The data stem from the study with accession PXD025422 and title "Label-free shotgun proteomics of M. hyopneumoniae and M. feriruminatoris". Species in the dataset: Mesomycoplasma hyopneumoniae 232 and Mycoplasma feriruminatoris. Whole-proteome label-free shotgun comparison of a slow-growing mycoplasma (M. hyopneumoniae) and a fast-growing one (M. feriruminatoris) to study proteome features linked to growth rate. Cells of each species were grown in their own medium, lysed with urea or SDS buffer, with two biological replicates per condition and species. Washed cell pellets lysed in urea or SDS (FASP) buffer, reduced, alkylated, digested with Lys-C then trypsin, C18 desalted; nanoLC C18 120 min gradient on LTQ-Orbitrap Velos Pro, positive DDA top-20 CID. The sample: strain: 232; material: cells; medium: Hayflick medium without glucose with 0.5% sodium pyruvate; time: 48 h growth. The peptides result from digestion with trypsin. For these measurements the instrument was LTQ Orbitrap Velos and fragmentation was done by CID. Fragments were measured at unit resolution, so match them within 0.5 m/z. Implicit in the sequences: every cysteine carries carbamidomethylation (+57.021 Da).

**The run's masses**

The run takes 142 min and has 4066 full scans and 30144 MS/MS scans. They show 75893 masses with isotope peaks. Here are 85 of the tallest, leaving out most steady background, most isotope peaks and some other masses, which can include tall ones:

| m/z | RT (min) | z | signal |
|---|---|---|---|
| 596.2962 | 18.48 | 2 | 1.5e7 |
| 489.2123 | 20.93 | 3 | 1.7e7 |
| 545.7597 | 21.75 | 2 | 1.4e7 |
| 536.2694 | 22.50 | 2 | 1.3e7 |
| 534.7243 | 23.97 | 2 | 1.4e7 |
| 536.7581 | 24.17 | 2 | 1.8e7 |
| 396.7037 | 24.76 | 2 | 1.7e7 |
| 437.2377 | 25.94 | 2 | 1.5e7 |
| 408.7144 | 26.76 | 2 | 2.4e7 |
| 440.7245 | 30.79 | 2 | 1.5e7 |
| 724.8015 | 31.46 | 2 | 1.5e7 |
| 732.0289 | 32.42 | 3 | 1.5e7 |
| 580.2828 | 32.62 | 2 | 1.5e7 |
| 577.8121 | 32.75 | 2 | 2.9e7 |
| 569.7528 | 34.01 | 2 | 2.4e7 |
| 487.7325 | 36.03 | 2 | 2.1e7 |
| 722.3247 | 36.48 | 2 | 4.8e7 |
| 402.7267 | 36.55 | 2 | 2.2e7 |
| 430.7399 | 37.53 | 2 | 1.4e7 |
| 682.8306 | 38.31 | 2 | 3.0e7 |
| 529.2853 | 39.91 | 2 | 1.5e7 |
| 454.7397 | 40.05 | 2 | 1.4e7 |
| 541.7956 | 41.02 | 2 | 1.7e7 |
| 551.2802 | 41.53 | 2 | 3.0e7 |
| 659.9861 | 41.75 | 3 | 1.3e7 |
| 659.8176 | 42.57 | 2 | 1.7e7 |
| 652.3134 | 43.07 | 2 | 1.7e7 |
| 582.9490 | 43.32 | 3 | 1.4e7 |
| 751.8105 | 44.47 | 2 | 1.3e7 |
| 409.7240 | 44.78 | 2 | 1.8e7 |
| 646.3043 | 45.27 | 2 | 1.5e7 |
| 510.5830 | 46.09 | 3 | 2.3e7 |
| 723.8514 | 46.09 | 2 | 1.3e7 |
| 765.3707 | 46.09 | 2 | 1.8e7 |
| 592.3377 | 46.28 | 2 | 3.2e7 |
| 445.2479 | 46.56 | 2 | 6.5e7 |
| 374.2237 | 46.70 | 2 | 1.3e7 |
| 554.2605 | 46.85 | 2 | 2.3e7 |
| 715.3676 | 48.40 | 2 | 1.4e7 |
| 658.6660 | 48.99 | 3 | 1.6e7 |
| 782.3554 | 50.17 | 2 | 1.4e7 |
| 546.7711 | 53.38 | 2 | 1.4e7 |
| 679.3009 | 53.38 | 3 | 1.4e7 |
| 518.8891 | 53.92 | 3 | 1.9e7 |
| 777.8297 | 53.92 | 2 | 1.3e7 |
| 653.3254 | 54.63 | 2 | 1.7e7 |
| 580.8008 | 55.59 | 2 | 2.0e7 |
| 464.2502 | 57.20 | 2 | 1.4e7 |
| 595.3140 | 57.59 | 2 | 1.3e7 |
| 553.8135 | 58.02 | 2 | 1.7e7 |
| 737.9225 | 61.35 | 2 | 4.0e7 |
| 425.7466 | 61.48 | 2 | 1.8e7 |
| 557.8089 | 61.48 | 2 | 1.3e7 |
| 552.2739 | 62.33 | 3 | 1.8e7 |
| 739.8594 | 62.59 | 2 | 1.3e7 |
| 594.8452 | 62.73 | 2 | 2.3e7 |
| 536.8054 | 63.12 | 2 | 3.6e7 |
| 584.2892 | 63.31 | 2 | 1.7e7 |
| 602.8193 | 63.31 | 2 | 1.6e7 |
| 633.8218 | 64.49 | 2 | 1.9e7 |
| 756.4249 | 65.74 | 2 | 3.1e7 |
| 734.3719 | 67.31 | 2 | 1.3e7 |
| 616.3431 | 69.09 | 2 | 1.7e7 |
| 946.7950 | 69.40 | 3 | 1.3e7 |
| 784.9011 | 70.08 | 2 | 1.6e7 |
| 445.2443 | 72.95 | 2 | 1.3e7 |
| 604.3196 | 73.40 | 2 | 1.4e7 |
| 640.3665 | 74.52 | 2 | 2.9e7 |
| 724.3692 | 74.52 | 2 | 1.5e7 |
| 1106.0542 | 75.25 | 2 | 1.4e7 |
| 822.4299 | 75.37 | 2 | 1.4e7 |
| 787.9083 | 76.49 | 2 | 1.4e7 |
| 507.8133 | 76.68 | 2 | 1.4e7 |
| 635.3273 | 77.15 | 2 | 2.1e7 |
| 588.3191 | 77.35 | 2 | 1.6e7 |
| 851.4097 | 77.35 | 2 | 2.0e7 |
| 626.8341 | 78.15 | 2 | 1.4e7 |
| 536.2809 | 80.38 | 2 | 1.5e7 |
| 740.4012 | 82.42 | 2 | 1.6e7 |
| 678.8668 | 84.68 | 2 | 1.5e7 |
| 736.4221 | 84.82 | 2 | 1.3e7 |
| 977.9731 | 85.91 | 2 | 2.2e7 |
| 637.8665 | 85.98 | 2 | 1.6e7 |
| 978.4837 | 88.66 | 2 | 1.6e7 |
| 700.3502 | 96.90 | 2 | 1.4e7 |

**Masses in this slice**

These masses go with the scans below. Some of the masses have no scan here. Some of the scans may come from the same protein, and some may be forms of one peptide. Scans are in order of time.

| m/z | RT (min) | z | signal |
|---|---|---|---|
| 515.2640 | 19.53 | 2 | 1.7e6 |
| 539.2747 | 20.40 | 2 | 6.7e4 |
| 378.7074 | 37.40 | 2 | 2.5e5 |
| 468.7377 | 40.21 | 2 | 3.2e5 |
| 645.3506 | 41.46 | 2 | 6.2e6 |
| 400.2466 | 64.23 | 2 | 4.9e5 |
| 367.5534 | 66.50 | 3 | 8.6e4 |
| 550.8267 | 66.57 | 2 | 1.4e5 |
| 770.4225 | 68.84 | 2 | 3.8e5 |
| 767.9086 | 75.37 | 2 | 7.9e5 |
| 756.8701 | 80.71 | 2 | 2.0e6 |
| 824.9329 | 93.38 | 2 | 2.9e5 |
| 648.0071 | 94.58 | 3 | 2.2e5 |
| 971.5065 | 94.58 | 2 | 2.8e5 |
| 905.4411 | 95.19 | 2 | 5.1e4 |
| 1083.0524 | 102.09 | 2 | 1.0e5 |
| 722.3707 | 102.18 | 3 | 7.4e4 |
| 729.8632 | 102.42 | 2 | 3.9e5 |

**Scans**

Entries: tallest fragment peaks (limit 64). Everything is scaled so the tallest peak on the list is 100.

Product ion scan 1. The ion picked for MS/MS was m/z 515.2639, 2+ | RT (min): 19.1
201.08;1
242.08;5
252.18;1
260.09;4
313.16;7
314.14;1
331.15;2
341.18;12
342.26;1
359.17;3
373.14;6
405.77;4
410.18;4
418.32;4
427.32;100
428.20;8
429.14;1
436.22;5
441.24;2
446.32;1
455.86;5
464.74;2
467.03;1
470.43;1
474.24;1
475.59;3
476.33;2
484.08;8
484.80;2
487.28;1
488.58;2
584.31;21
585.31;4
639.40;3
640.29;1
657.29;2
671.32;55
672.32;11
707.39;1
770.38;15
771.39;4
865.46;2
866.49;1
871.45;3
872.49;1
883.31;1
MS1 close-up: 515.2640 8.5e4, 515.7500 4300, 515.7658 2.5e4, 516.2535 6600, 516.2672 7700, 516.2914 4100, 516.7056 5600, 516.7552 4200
Match: TGTVSPNPEK (high)
Fragment matches:
373.14,y3
487.28,y4
584.31,y5
671.32,y6
770.38,y7
871.45,y8
436.22,y8²⁺
260.09,b3
359.17,b4
657.29,b7
427.32,y8-H2O²⁺
242.08,b3-H2O
341.18,b4-H2O
639.40,b7-H2O
585.31,y5 iso1
672.32,y6 iso1
771.39,y7 iso1
872.49,y8 iso1

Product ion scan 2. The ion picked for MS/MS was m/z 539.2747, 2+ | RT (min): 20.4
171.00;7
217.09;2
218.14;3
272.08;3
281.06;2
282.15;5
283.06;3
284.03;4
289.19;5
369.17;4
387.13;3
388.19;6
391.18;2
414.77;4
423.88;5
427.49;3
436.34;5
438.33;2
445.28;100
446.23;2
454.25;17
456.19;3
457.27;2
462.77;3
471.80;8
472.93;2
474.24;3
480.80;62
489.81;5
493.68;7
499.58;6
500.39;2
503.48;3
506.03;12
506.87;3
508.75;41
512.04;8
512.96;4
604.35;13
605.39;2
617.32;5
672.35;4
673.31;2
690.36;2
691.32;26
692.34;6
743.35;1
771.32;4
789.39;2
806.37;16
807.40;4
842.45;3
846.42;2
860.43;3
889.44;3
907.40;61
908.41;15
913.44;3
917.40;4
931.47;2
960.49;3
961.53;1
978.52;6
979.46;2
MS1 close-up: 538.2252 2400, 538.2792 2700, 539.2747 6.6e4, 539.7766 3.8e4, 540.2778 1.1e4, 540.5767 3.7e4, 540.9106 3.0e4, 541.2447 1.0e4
Match: VATDSSEVAAK (high)
Fragment matches:
218.14,y2
289.19,y3
388.19,y4
604.35,y6
691.32,y7
806.37,y8
907.40,y9
454.25,y9²⁺
978.52,y10
489.81,y10²⁺
171.00,b2
387.13,b4
474.24,b5
690.36,b7
860.43,b9
931.47,b10
889.44,y9-H2O
445.28,y9-H2O²⁺
960.49,y10-H2O
480.80,y10-H2O²⁺
369.17,b4-H2O
456.19,b5-H2O
672.35,b7-H2O
771.32,b8-H2O
842.45,b9-H2O
913.44,b10-H2O
605.39,y6 iso1
692.34,y7 iso1
807.40,y8 iso1
908.41,y9 iso1
961.53,y10-H2O iso1
979.46,y10 iso1

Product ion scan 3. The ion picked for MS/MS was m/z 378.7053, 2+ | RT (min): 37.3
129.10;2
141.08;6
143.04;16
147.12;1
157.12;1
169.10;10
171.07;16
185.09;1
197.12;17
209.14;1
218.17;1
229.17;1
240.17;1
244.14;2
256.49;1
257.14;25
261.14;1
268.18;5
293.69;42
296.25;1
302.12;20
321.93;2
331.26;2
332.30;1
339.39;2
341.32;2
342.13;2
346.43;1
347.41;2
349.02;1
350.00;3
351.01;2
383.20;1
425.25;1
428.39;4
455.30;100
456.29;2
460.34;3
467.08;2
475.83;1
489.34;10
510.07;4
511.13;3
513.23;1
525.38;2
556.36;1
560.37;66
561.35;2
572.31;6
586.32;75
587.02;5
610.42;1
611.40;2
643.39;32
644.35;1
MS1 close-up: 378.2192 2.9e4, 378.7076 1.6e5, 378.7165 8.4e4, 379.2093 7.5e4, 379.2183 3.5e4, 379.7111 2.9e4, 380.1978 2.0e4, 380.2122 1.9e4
Match: GLMPNPK (medium)
Fragment matches:
455.30,y4
586.32,y5
293.69,y5²⁺
171.07,b2
302.12,b3
143.04,a2
456.29,y4 iso1

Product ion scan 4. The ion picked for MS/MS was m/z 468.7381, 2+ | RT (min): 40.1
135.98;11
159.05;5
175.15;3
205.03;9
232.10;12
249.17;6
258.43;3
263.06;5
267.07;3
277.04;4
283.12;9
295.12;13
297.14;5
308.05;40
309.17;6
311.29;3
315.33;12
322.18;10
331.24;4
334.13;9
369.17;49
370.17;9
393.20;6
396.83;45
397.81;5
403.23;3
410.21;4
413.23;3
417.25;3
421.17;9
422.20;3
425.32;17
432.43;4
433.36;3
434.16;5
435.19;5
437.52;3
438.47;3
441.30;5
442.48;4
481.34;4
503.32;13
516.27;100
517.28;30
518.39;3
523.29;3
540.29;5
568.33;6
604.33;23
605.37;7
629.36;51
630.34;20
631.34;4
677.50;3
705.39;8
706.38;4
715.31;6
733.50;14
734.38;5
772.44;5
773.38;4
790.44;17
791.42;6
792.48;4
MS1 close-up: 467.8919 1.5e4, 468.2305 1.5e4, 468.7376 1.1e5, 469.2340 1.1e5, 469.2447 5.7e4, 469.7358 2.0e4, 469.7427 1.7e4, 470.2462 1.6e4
Match: SGYLFHGR (high)
Fragment matches:
175.15,y1
232.10,y2
369.17,y3
516.27,y4
629.36,y5
315.33,y5²⁺
396.83,y6²⁺
425.32,y7²⁺
308.05,b3
421.17,b4
568.33,b5
705.39,b6
403.23,b4-H2O
393.20,a4
540.29,a5
135.98,immonium Y
370.17,y3 iso1
422.20,b4 iso1
517.28,y4 iso1
630.34,y5 iso1
706.38,b6 iso1

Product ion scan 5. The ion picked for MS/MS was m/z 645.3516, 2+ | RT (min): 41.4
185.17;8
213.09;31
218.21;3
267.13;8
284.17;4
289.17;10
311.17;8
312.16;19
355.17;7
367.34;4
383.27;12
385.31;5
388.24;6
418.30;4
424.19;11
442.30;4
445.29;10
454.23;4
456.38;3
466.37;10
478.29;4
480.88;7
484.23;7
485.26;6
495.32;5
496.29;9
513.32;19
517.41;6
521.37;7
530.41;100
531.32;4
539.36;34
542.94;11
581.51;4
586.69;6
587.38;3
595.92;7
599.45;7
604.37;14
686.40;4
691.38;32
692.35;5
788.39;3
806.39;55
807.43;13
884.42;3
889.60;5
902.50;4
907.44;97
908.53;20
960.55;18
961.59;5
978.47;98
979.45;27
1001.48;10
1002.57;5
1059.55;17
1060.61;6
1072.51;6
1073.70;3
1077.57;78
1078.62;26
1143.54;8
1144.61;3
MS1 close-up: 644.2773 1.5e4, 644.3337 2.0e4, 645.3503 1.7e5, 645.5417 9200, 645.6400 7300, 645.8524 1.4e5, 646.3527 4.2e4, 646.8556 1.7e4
Compared with scan 2, this peptide measures about 212.15 Da heavier. The peaks in common include that scan's y3, y4, y6, y7, y8, y9, y9²⁺ and y10. Shifted by that mass: that scan's b2 to 383.27 (b4 here), b4 to 599.45 (b6 here), b5 to 686.40 (b7 here), b7 to 902.50 (b9 here), b9 to 1072.51 (b11 here).
Match: VLVATDSSEVAAK (high)
Fragment matches:
218.21,y2
289.17,y3
388.24,y4
517.41,y5
604.37,y6
691.38,y7
806.39,y8
907.44,y9
454.23,y9²⁺
978.47,y10
1077.57,y11
539.36,y11²⁺
595.92,y12²⁺
213.09,b2
312.16,b3
383.27,b4
484.23,b5
599.45,b6
686.40,b7
902.50,b9
1001.48,b10
1072.51,b11
1143.54,b12
788.39,y8-H2O
445.29,y9-H2O²⁺
960.55,y10-H2O
1059.55,y11-H2O
530.41,y11-H2O²⁺
466.37,b5-H2O
884.42,b9-H2O
185.17,a2
284.17,a3
355.17,a4
456.38,a5
692.35,y7 iso1
807.43,y8 iso1
908.53,y9 iso1
961.59,y10-H2O iso1
979.45,y10 iso1
1002.57,b10 iso1
1073.70,b11 iso1
1078.62,y11 iso1
1144.61,b12 iso1

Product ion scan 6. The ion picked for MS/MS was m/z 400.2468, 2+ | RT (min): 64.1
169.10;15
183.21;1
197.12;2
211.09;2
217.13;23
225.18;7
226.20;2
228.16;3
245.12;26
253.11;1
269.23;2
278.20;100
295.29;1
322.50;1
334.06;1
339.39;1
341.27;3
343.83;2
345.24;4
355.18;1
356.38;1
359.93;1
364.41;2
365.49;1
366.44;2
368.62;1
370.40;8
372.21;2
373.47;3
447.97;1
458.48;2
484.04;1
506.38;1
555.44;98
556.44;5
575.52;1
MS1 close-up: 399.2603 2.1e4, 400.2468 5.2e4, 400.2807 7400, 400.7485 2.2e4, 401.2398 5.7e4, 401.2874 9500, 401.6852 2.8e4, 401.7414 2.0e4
Match: LMPILGR (fairly high)
Fragment matches:
345.24,y3
458.48,y4
555.44,y5
278.20,y5²⁺
343.83,y6²⁺
245.12,b2
217.13,a2
556.44,y5 iso1

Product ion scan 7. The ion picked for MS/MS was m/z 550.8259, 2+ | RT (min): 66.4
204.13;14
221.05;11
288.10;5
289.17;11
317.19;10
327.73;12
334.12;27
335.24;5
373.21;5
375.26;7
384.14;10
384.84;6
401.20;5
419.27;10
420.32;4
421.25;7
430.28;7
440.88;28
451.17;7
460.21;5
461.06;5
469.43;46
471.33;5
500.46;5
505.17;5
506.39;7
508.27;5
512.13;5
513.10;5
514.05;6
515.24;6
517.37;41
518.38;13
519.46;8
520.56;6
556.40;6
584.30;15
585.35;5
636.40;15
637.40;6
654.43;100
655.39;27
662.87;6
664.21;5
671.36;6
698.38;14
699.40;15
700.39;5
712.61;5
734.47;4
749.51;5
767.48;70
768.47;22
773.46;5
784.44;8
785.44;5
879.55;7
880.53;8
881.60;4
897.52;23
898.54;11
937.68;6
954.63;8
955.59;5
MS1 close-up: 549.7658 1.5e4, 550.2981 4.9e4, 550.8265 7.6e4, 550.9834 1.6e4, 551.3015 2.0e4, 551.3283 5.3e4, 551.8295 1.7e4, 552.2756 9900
Match: YGIIHSLIGK (high)
Fragment matches:
204.13,y2
317.19,y3
430.28,y4
517.37,y5
654.43,y6
327.73,y6²⁺
767.48,y7
384.14,y7²⁺
880.53,y8
440.88,y8²⁺
469.43,y9²⁺
221.05,b2
334.12,b3
584.30,b5
671.36,b6
784.44,b7
897.52,b8
954.63,b9
636.40,y6-H2O
749.51,y7-H2O
879.55,b8-H2O
419.27,a4
518.38,y5 iso1
585.35,b5 iso1
655.39,y6 iso1
768.47,y7 iso1
785.44,b7 iso1
881.60,y8 iso1
898.54,b8 iso1
955.59,b9 iso1

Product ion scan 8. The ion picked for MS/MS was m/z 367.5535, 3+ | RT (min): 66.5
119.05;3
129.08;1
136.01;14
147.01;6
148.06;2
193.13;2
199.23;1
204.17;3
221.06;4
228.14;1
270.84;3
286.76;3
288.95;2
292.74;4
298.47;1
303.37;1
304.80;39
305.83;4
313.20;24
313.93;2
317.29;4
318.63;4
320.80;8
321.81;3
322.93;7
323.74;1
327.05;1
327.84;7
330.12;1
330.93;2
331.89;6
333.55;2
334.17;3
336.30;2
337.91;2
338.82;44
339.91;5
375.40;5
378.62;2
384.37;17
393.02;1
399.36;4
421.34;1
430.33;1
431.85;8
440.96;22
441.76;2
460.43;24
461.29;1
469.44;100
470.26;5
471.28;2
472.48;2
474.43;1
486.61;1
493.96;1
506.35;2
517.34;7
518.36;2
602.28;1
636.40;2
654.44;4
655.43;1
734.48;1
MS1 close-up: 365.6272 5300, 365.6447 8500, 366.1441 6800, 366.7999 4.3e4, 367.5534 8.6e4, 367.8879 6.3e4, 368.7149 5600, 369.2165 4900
Same neutral mass as scan 7, at another charge and at about the same time. The peaks in common include scan 7's b3, y2, y3, y5, y6, y7²⁺, y8²⁺ and y9²⁺.
Match: YGIIHSLIGK (high)
Fragment matches:
204.17,y2
317.29,y3
517.34,y5
654.44,y6
384.37,y7²⁺
440.96,y8²⁺
469.44,y9²⁺
313.20,y9³⁺
221.06,b2
334.17,b3
292.74,b5²⁺
336.30,b6²⁺
460.43,y9-H2O²⁺
193.13,a2
136.01,immonium Y
518.36,y5 iso1
655.43,y6 iso1

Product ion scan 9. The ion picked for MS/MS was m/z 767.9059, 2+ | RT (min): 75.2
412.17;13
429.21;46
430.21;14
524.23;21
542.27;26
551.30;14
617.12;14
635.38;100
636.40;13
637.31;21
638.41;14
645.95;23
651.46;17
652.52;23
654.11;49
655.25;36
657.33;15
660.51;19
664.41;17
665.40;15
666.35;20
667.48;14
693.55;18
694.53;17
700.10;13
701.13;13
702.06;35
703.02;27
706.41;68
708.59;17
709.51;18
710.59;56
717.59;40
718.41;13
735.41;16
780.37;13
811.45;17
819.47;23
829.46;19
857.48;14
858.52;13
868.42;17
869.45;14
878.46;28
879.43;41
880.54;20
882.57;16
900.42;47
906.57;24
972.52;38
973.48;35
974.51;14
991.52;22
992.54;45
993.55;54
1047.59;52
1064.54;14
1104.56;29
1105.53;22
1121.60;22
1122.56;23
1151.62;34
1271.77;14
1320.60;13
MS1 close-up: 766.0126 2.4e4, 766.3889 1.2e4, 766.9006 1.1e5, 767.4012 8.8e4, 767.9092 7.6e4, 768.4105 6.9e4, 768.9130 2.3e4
Match: GNIVSASSLAPDLYK (high)
Fragment matches:
635.38,y5
706.41,y6
819.47,y7
906.57,y8
993.55,y9
1064.54,y10
1151.62,y11
542.27,b6
829.46,b9
900.42,b10
1047.59,y10-NH3
524.23,b6-H2O
811.45,b9-H2O
882.57,b10-H2O
636.40,y5 iso1

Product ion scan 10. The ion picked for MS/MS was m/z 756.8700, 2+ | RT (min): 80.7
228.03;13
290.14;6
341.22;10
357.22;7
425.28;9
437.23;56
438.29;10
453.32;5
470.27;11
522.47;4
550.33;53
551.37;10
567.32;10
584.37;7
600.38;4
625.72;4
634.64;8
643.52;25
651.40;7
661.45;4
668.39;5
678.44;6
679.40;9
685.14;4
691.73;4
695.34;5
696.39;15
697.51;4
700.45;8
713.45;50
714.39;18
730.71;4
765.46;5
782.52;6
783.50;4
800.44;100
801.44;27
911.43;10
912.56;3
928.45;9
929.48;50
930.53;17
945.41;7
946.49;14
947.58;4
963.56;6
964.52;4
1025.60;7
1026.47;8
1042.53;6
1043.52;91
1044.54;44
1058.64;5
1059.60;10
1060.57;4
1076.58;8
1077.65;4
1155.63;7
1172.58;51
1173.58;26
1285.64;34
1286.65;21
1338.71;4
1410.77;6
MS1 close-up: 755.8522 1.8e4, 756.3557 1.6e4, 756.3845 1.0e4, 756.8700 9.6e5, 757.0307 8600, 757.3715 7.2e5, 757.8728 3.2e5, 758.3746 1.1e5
Match: LNLENESYIFDR (high)
Fragment matches:
290.14,y2
437.23,y3
550.33,y4
800.44,y6
929.48,y7
1043.52,y8
522.47,y8²⁺
1172.58,y9
1285.64,y10
643.52,y10²⁺
700.45,y11²⁺
228.03,b2
341.22,b3
470.27,b4
584.37,b5
963.56,b8
1076.58,b9
1338.71,b11
911.43,y7-H2O
1025.60,y8-H2O
1026.47,y8-NH3
1155.63,y9-NH3
453.32,b4-NH3
567.32,b5-NH3
945.41,b8-H2O
946.49,b8-NH3
1058.64,b9-H2O
1059.60,b9-NH3
696.39,b6-NH3 or y5-NH3
713.45,y5 or b6
438.29,y3 iso1
551.37,y4 iso1
801.44,y6 iso1
912.56,y7-H2O iso1
930.53,y7 iso1
947.58,b8-NH3 iso1
964.52,b8 iso1
1044.54,y8 iso1
1060.57,b9-NH3 iso1
1077.65,b9 iso1
1173.58,y9 iso1
1286.65,y10 iso1

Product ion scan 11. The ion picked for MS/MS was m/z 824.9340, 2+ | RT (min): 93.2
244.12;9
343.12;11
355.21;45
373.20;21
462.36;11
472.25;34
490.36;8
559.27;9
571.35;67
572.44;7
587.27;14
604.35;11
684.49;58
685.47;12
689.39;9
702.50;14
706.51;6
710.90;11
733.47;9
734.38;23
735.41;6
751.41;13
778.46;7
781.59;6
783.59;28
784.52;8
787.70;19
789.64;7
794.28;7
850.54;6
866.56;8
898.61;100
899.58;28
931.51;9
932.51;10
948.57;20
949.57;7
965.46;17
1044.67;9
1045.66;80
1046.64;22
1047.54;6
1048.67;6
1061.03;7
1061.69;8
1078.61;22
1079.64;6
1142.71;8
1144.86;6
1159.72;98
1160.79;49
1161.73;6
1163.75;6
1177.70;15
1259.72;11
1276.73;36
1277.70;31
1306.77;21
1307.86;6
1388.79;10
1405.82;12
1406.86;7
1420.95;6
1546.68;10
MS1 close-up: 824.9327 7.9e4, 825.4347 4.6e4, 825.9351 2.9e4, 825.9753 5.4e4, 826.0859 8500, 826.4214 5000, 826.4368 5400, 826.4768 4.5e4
Match: IDNFNFDVIVVEPK (high)
Fragment matches:
244.12,y2
373.20,y3
571.35,y5
684.49,y6
783.59,y7
898.61,y8
1045.66,y9
1159.72,y10
1306.77,y11
1420.95,y12
710.90,y12²⁺
343.12,b3
490.36,b4
604.35,b5
751.41,b6
866.56,b7
965.46,b8
1078.61,b9
1177.70,b10
1276.73,b11
1405.82,b12
1142.71,y10-NH3
587.27,b5-NH3
733.47,b6-H2O
734.38,b6-NH3
948.57,b8-NH3
1061.69,b9-NH3
1259.72,b11-NH3
1388.79,b12-NH3
462.36,a4
472.25,y4 or b4-H2O
572.44,y5 iso1
685.47,y6 iso1
735.41,b6-NH3 iso1
784.52,y7 iso1
899.58,y8 iso1
949.57,b8-NH3 iso1
1046.64,y9 iso1
1079.64,b9 iso1
1160.79,y10 iso1
1277.70,b11 iso1
1307.86,y11 iso1
1406.86,b12 iso1

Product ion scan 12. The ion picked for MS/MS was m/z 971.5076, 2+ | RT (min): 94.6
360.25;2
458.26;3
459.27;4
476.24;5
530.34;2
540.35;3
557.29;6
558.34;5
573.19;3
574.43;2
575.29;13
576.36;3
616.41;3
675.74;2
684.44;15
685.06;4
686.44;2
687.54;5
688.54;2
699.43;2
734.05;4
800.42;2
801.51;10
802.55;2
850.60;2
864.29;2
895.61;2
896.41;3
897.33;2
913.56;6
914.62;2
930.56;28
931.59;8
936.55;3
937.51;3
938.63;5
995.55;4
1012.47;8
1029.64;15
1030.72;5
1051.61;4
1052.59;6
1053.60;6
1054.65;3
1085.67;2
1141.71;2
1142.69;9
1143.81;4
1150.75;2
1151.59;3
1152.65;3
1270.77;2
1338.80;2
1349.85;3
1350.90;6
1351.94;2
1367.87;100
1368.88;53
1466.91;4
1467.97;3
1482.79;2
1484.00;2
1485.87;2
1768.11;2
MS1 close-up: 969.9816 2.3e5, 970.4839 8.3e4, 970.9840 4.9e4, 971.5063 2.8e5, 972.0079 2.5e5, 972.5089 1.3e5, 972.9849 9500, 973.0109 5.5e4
Match: TNMEVPQLVENANTLLR (high)
Fragment matches:
616.41,y5
687.54,y6
801.51,y7
930.56,y8
1029.64,y9
1142.69,y10
1270.77,y11
1367.87,y12
684.44,y12²⁺
1466.91,y13
734.05,y13²⁺
476.24,b4
575.29,b5
800.42,b7
1012.47,b9
1141.71,b10
1349.85,y12-H2O
458.26,b4-H2O
459.27,b4-NH3
557.29,b5-H2O
896.41,b8-NH3
995.55,b9-NH3
576.36,b5 iso1
688.54,y6 iso1
802.55,y7 iso1
897.33,b8-NH3 iso1
931.59,y8 iso1
1030.72,y9 iso1
1143.81,y10 iso1
1368.88,y12 iso1
1467.97,y13 iso1

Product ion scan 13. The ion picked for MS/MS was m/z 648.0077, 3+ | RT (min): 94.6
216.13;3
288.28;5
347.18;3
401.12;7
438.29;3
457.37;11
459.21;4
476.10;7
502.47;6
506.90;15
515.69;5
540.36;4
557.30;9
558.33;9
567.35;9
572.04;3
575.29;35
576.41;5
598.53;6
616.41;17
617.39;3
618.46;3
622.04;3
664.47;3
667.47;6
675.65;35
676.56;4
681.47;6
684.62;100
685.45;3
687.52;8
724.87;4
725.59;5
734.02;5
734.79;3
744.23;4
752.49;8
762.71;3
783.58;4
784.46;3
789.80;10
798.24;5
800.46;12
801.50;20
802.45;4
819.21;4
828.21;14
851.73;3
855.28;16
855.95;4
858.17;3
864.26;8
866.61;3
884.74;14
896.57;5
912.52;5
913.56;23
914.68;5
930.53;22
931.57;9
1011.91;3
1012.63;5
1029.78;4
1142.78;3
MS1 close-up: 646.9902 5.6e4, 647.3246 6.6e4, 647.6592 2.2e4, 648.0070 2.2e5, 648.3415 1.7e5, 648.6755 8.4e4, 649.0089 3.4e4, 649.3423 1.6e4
Same neutral mass as scan 12, in a different charge state and at about the same time. Recurring here: that scan's y5, y6, y7, y8, y9, y10, y12²⁺ and y13²⁺.
Match: TNMEVPQLVENANTLLR (high)
Fragment matches:
288.28,y2
502.47,y4
616.41,y5
687.52,y6
801.50,y7
930.53,y8
1029.78,y9
1142.78,y10
684.62,y12²⁺
734.02,y13²⁺
864.26,y15²⁺
216.13,b2
347.18,b3
476.10,b4
575.29,b5
800.46,b7
913.56,b8
457.37,b8²⁺
1012.63,b9
506.90,b9²⁺
828.21,b15²⁺
884.74,b16²⁺
675.65,y12-H2O²⁺
459.21,b4-NH3
557.30,b5-H2O
789.80,y14-H2O²⁺ or y14-NH3²⁺
576.41,b5 iso1
617.39,y5 iso1
802.45,y7 iso1
914.68,b8 iso1
931.57,y8 iso1

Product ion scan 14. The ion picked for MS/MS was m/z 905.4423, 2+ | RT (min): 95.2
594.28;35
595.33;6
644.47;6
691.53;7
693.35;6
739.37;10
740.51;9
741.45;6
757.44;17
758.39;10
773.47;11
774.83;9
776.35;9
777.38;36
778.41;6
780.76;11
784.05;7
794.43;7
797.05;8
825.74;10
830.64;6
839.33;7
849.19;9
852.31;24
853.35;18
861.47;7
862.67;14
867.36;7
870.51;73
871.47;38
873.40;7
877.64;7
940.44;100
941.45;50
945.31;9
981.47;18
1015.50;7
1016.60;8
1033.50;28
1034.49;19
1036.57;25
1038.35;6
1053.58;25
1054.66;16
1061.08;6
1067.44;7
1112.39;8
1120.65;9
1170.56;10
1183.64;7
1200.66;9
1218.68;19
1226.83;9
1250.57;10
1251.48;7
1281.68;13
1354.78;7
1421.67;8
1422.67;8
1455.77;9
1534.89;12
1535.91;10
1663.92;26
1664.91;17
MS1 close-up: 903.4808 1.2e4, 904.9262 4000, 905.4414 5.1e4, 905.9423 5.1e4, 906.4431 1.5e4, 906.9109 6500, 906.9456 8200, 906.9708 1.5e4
Match: SLEAGADLIYSTAELEQ (high)
Fragment matches:
777.38,y7
940.44,y8
1053.58,y9
1281.68,y11
644.47,b7
757.44,b8
870.51,b9
1033.50,b10
1120.65,b11
1421.67,b14
1534.89,b15
1663.92,b16
1036.57,y9-NH3
739.37,b8-H2O
1015.50,b10-H2O
758.39,b8 iso1
778.41,y7 iso1
871.47,b9 iso1
941.45,y8 iso1
1034.49,b10 iso1
1054.66,y9 iso1
1422.67,b14 iso1
1535.91,b15 iso1
1664.91,b16 iso1

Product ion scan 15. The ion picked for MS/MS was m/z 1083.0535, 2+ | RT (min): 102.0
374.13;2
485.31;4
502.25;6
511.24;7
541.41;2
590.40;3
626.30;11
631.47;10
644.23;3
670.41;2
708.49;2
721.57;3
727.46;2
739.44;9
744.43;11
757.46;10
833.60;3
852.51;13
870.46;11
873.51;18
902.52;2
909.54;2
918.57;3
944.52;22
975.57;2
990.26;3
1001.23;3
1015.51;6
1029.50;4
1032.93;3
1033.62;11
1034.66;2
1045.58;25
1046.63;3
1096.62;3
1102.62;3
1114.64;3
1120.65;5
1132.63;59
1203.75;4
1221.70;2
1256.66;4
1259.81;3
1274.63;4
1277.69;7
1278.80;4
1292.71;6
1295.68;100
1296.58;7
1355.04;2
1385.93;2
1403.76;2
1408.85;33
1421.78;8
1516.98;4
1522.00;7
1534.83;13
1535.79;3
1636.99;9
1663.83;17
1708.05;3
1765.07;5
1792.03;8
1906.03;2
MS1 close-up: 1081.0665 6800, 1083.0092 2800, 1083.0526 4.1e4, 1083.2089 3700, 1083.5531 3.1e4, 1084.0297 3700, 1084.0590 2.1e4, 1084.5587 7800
Compared with scan 14, the neutral mass is about 355.22 Da heavier. The peaks in common include scan 14's b7, b8, b9, b10, b11, b14, b15 and b16. Moved by the same mass: scan 14's y7 to 1132.63 (y10 here), y8 to 1295.68 (y11 here), y9 to 1408.85 (y12 here), y11 to 1636.99 (y14 here).
Match: SLEAGADLIYSTAELEQNLK (high)
Fragment matches:
502.25,y4
631.47,y5
744.43,y6
873.51,y7
944.52,y8
1045.58,y9
1132.63,y10
1295.68,y11
1408.85,y12
1522.00,y13
1636.99,y14
1708.05,y15
1765.07,y16
918.57,y17²⁺
644.23,b7
757.46,b8
870.46,b9
1033.62,b10
1120.65,b11
1221.70,b12
1292.71,b13
1421.78,b14
1534.83,b15
1663.83,b16
1792.03,b17
1906.03,b18
485.31,y4-NH3
727.46,y6-NH3
1114.64,y10-H2O
1277.69,y11-H2O
909.54,y17-H2O²⁺
511.24,b6-H2O
626.30,b7-H2O
739.44,b8-H2O
852.51,b9-H2O
1015.51,b10-H2O
1102.62,b11-H2O
1203.75,b12-H2O
1274.63,b13-H2O
1403.76,b14-H2O
1034.66,b10 iso1
1046.63,y9 iso1
1278.80,y11-H2O iso1
1296.58,y11 iso1
1535.79,b15 iso1

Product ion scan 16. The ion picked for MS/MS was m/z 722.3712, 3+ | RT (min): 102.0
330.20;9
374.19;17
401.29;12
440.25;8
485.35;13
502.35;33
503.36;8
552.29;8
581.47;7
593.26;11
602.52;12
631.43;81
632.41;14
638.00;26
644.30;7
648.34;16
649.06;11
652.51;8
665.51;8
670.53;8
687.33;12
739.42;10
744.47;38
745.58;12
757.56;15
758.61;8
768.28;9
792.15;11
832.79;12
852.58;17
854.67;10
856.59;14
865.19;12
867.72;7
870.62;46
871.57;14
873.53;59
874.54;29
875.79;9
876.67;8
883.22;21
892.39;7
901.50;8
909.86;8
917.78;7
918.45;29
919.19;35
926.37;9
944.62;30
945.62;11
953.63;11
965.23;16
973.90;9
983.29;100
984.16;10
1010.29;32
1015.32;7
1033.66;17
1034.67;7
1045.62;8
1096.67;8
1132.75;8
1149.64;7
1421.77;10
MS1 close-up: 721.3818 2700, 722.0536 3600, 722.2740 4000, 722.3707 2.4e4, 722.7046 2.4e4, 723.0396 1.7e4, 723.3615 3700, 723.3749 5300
The same neutral mass as scan 15, in a different charge state and at about the same time. The peaks in common include scan 15's y4, y5, y6, y7, y8, y9, y10 and y17²⁺.
Match: SLEAGADLIYSTAELEQNLK (high)
Fragment matches:
374.19,y3
502.35,y4
631.43,y5
744.47,y6
873.53,y7
944.62,y8
1045.62,y9
1132.75,y10
648.34,y11²⁺
854.67,y15²⁺
883.22,y16²⁺
918.45,y17²⁺
983.29,y18²⁺
330.20,b3
401.29,b4
644.30,b7
757.56,b8
870.62,b9
1033.66,b10
1421.77,b14
768.28,b15²⁺
832.79,b16²⁺
953.63,b18²⁺
1010.29,b19²⁺
485.35,y4-NH3
856.59,y7-NH3
440.25,b5-H2O
739.42,b8-H2O
852.58,b9-H2O
602.52,b12-H2O²⁺
638.00,b13-H2O²⁺
503.36,y4 iso1
632.41,y5 iso1
745.58,y6 iso1
758.61,b8 iso1
871.57,b9 iso1
874.54,y7 iso1
945.62,y8 iso1
1034.67,b10 iso1

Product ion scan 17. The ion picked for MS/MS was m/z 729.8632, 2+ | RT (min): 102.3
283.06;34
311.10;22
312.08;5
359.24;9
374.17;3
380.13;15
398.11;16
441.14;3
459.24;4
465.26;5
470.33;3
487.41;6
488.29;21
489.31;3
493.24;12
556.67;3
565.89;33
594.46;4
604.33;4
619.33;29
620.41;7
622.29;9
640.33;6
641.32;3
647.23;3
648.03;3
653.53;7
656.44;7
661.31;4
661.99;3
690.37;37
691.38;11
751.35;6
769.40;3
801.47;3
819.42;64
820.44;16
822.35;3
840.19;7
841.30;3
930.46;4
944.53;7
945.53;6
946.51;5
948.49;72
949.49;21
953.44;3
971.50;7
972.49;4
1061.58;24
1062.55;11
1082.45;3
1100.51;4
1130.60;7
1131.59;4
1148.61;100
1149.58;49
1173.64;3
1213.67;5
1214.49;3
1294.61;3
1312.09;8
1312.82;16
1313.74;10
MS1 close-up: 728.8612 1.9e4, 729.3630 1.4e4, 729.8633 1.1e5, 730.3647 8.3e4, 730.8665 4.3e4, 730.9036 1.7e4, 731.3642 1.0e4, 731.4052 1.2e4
Match: FYSLEEAMELVK (high)
Fragment matches:
359.24,y3
488.29,y4
619.33,y5
690.37,y6
819.42,y7
948.49,y8
1061.58,y9
1148.61,y10
656.44,y11²⁺
311.10,b2
398.11,b3
640.33,b5
769.40,b6
971.50,b8
1100.51,b9
1213.67,b10
470.33,y4-H2O
801.47,y7-H2O
930.46,y8-H2O
1130.60,y10-H2O
565.89,y10-H2O²⁺
380.13,b3-H2O
493.24,b4-H2O
622.29,b5-H2O
751.35,b6-H2O
822.35,b7-H2O
953.44,b8-H2O
1082.45,b9-H2O
283.06,a2
489.31,y4 iso1
620.41,y5 iso1
691.38,y6 iso1
820.44,y7 iso1
949.49,y8 iso1
972.49,b8 iso1
1062.55,y9 iso1
1149.58,y10 iso1
1214.49,b10 iso1

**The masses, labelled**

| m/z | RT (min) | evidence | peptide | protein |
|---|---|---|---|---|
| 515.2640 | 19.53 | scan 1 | TGTVSPNPEK | rplA |
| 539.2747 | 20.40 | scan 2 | VATDSSEVAAK | rplA |
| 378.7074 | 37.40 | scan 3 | GLMPNPK (uncertain) | rplA, if the peptide is right |
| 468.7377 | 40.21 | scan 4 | SGYLFHGR | rplR |
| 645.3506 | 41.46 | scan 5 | VLVATDSSEVAAK | rplA |
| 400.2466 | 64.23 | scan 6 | LMPILGR | rplA |
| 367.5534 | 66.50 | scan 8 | YGIIHSLIGK | rplA |
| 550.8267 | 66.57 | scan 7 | YGIIHSLIGK | rplA |
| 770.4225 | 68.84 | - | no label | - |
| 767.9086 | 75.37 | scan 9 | GNIVSASSLAPDLYK | rplR |
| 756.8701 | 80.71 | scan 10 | LNLENESYIFDR | rplR |
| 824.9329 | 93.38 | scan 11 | IDNFNFDVIVVEPK | rplA |
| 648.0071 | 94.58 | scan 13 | TNMEVPQLVENANTLLR | rplA |
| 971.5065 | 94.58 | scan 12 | TNMEVPQLVENANTLLR | rplA |
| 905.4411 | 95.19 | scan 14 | SLEAGADLIYSTAELEQ | rplA |
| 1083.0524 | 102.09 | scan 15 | SLEAGADLIYSTAELEQNLK | rplA |
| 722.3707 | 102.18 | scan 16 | SLEAGADLIYSTAELEQNLK | rplA |
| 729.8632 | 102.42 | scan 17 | FYSLEEAMELVK | rplA |

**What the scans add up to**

- Scans 1, 2, 5, 6, 7, 8, 11, 12, 13, 14, 15, 16 and 17: 10 peptides of Large ribosomal subunit protein uL1 (rplA, Q600J7, Mesomycoplasma hyopneumoniae). These scans cover residues 20-31, 75-128, 144-153 and 170-196 of its 231 residues. Scan 3 may belong here too.
- Scans 4, 9 and 10: 3 peptides of Large ribosomal subunit protein uL18 (rplR, Q601J8, Mesomycoplasma hyopneumoniae). These scans cover residues 68-82 and 87-106 of its 121 residues.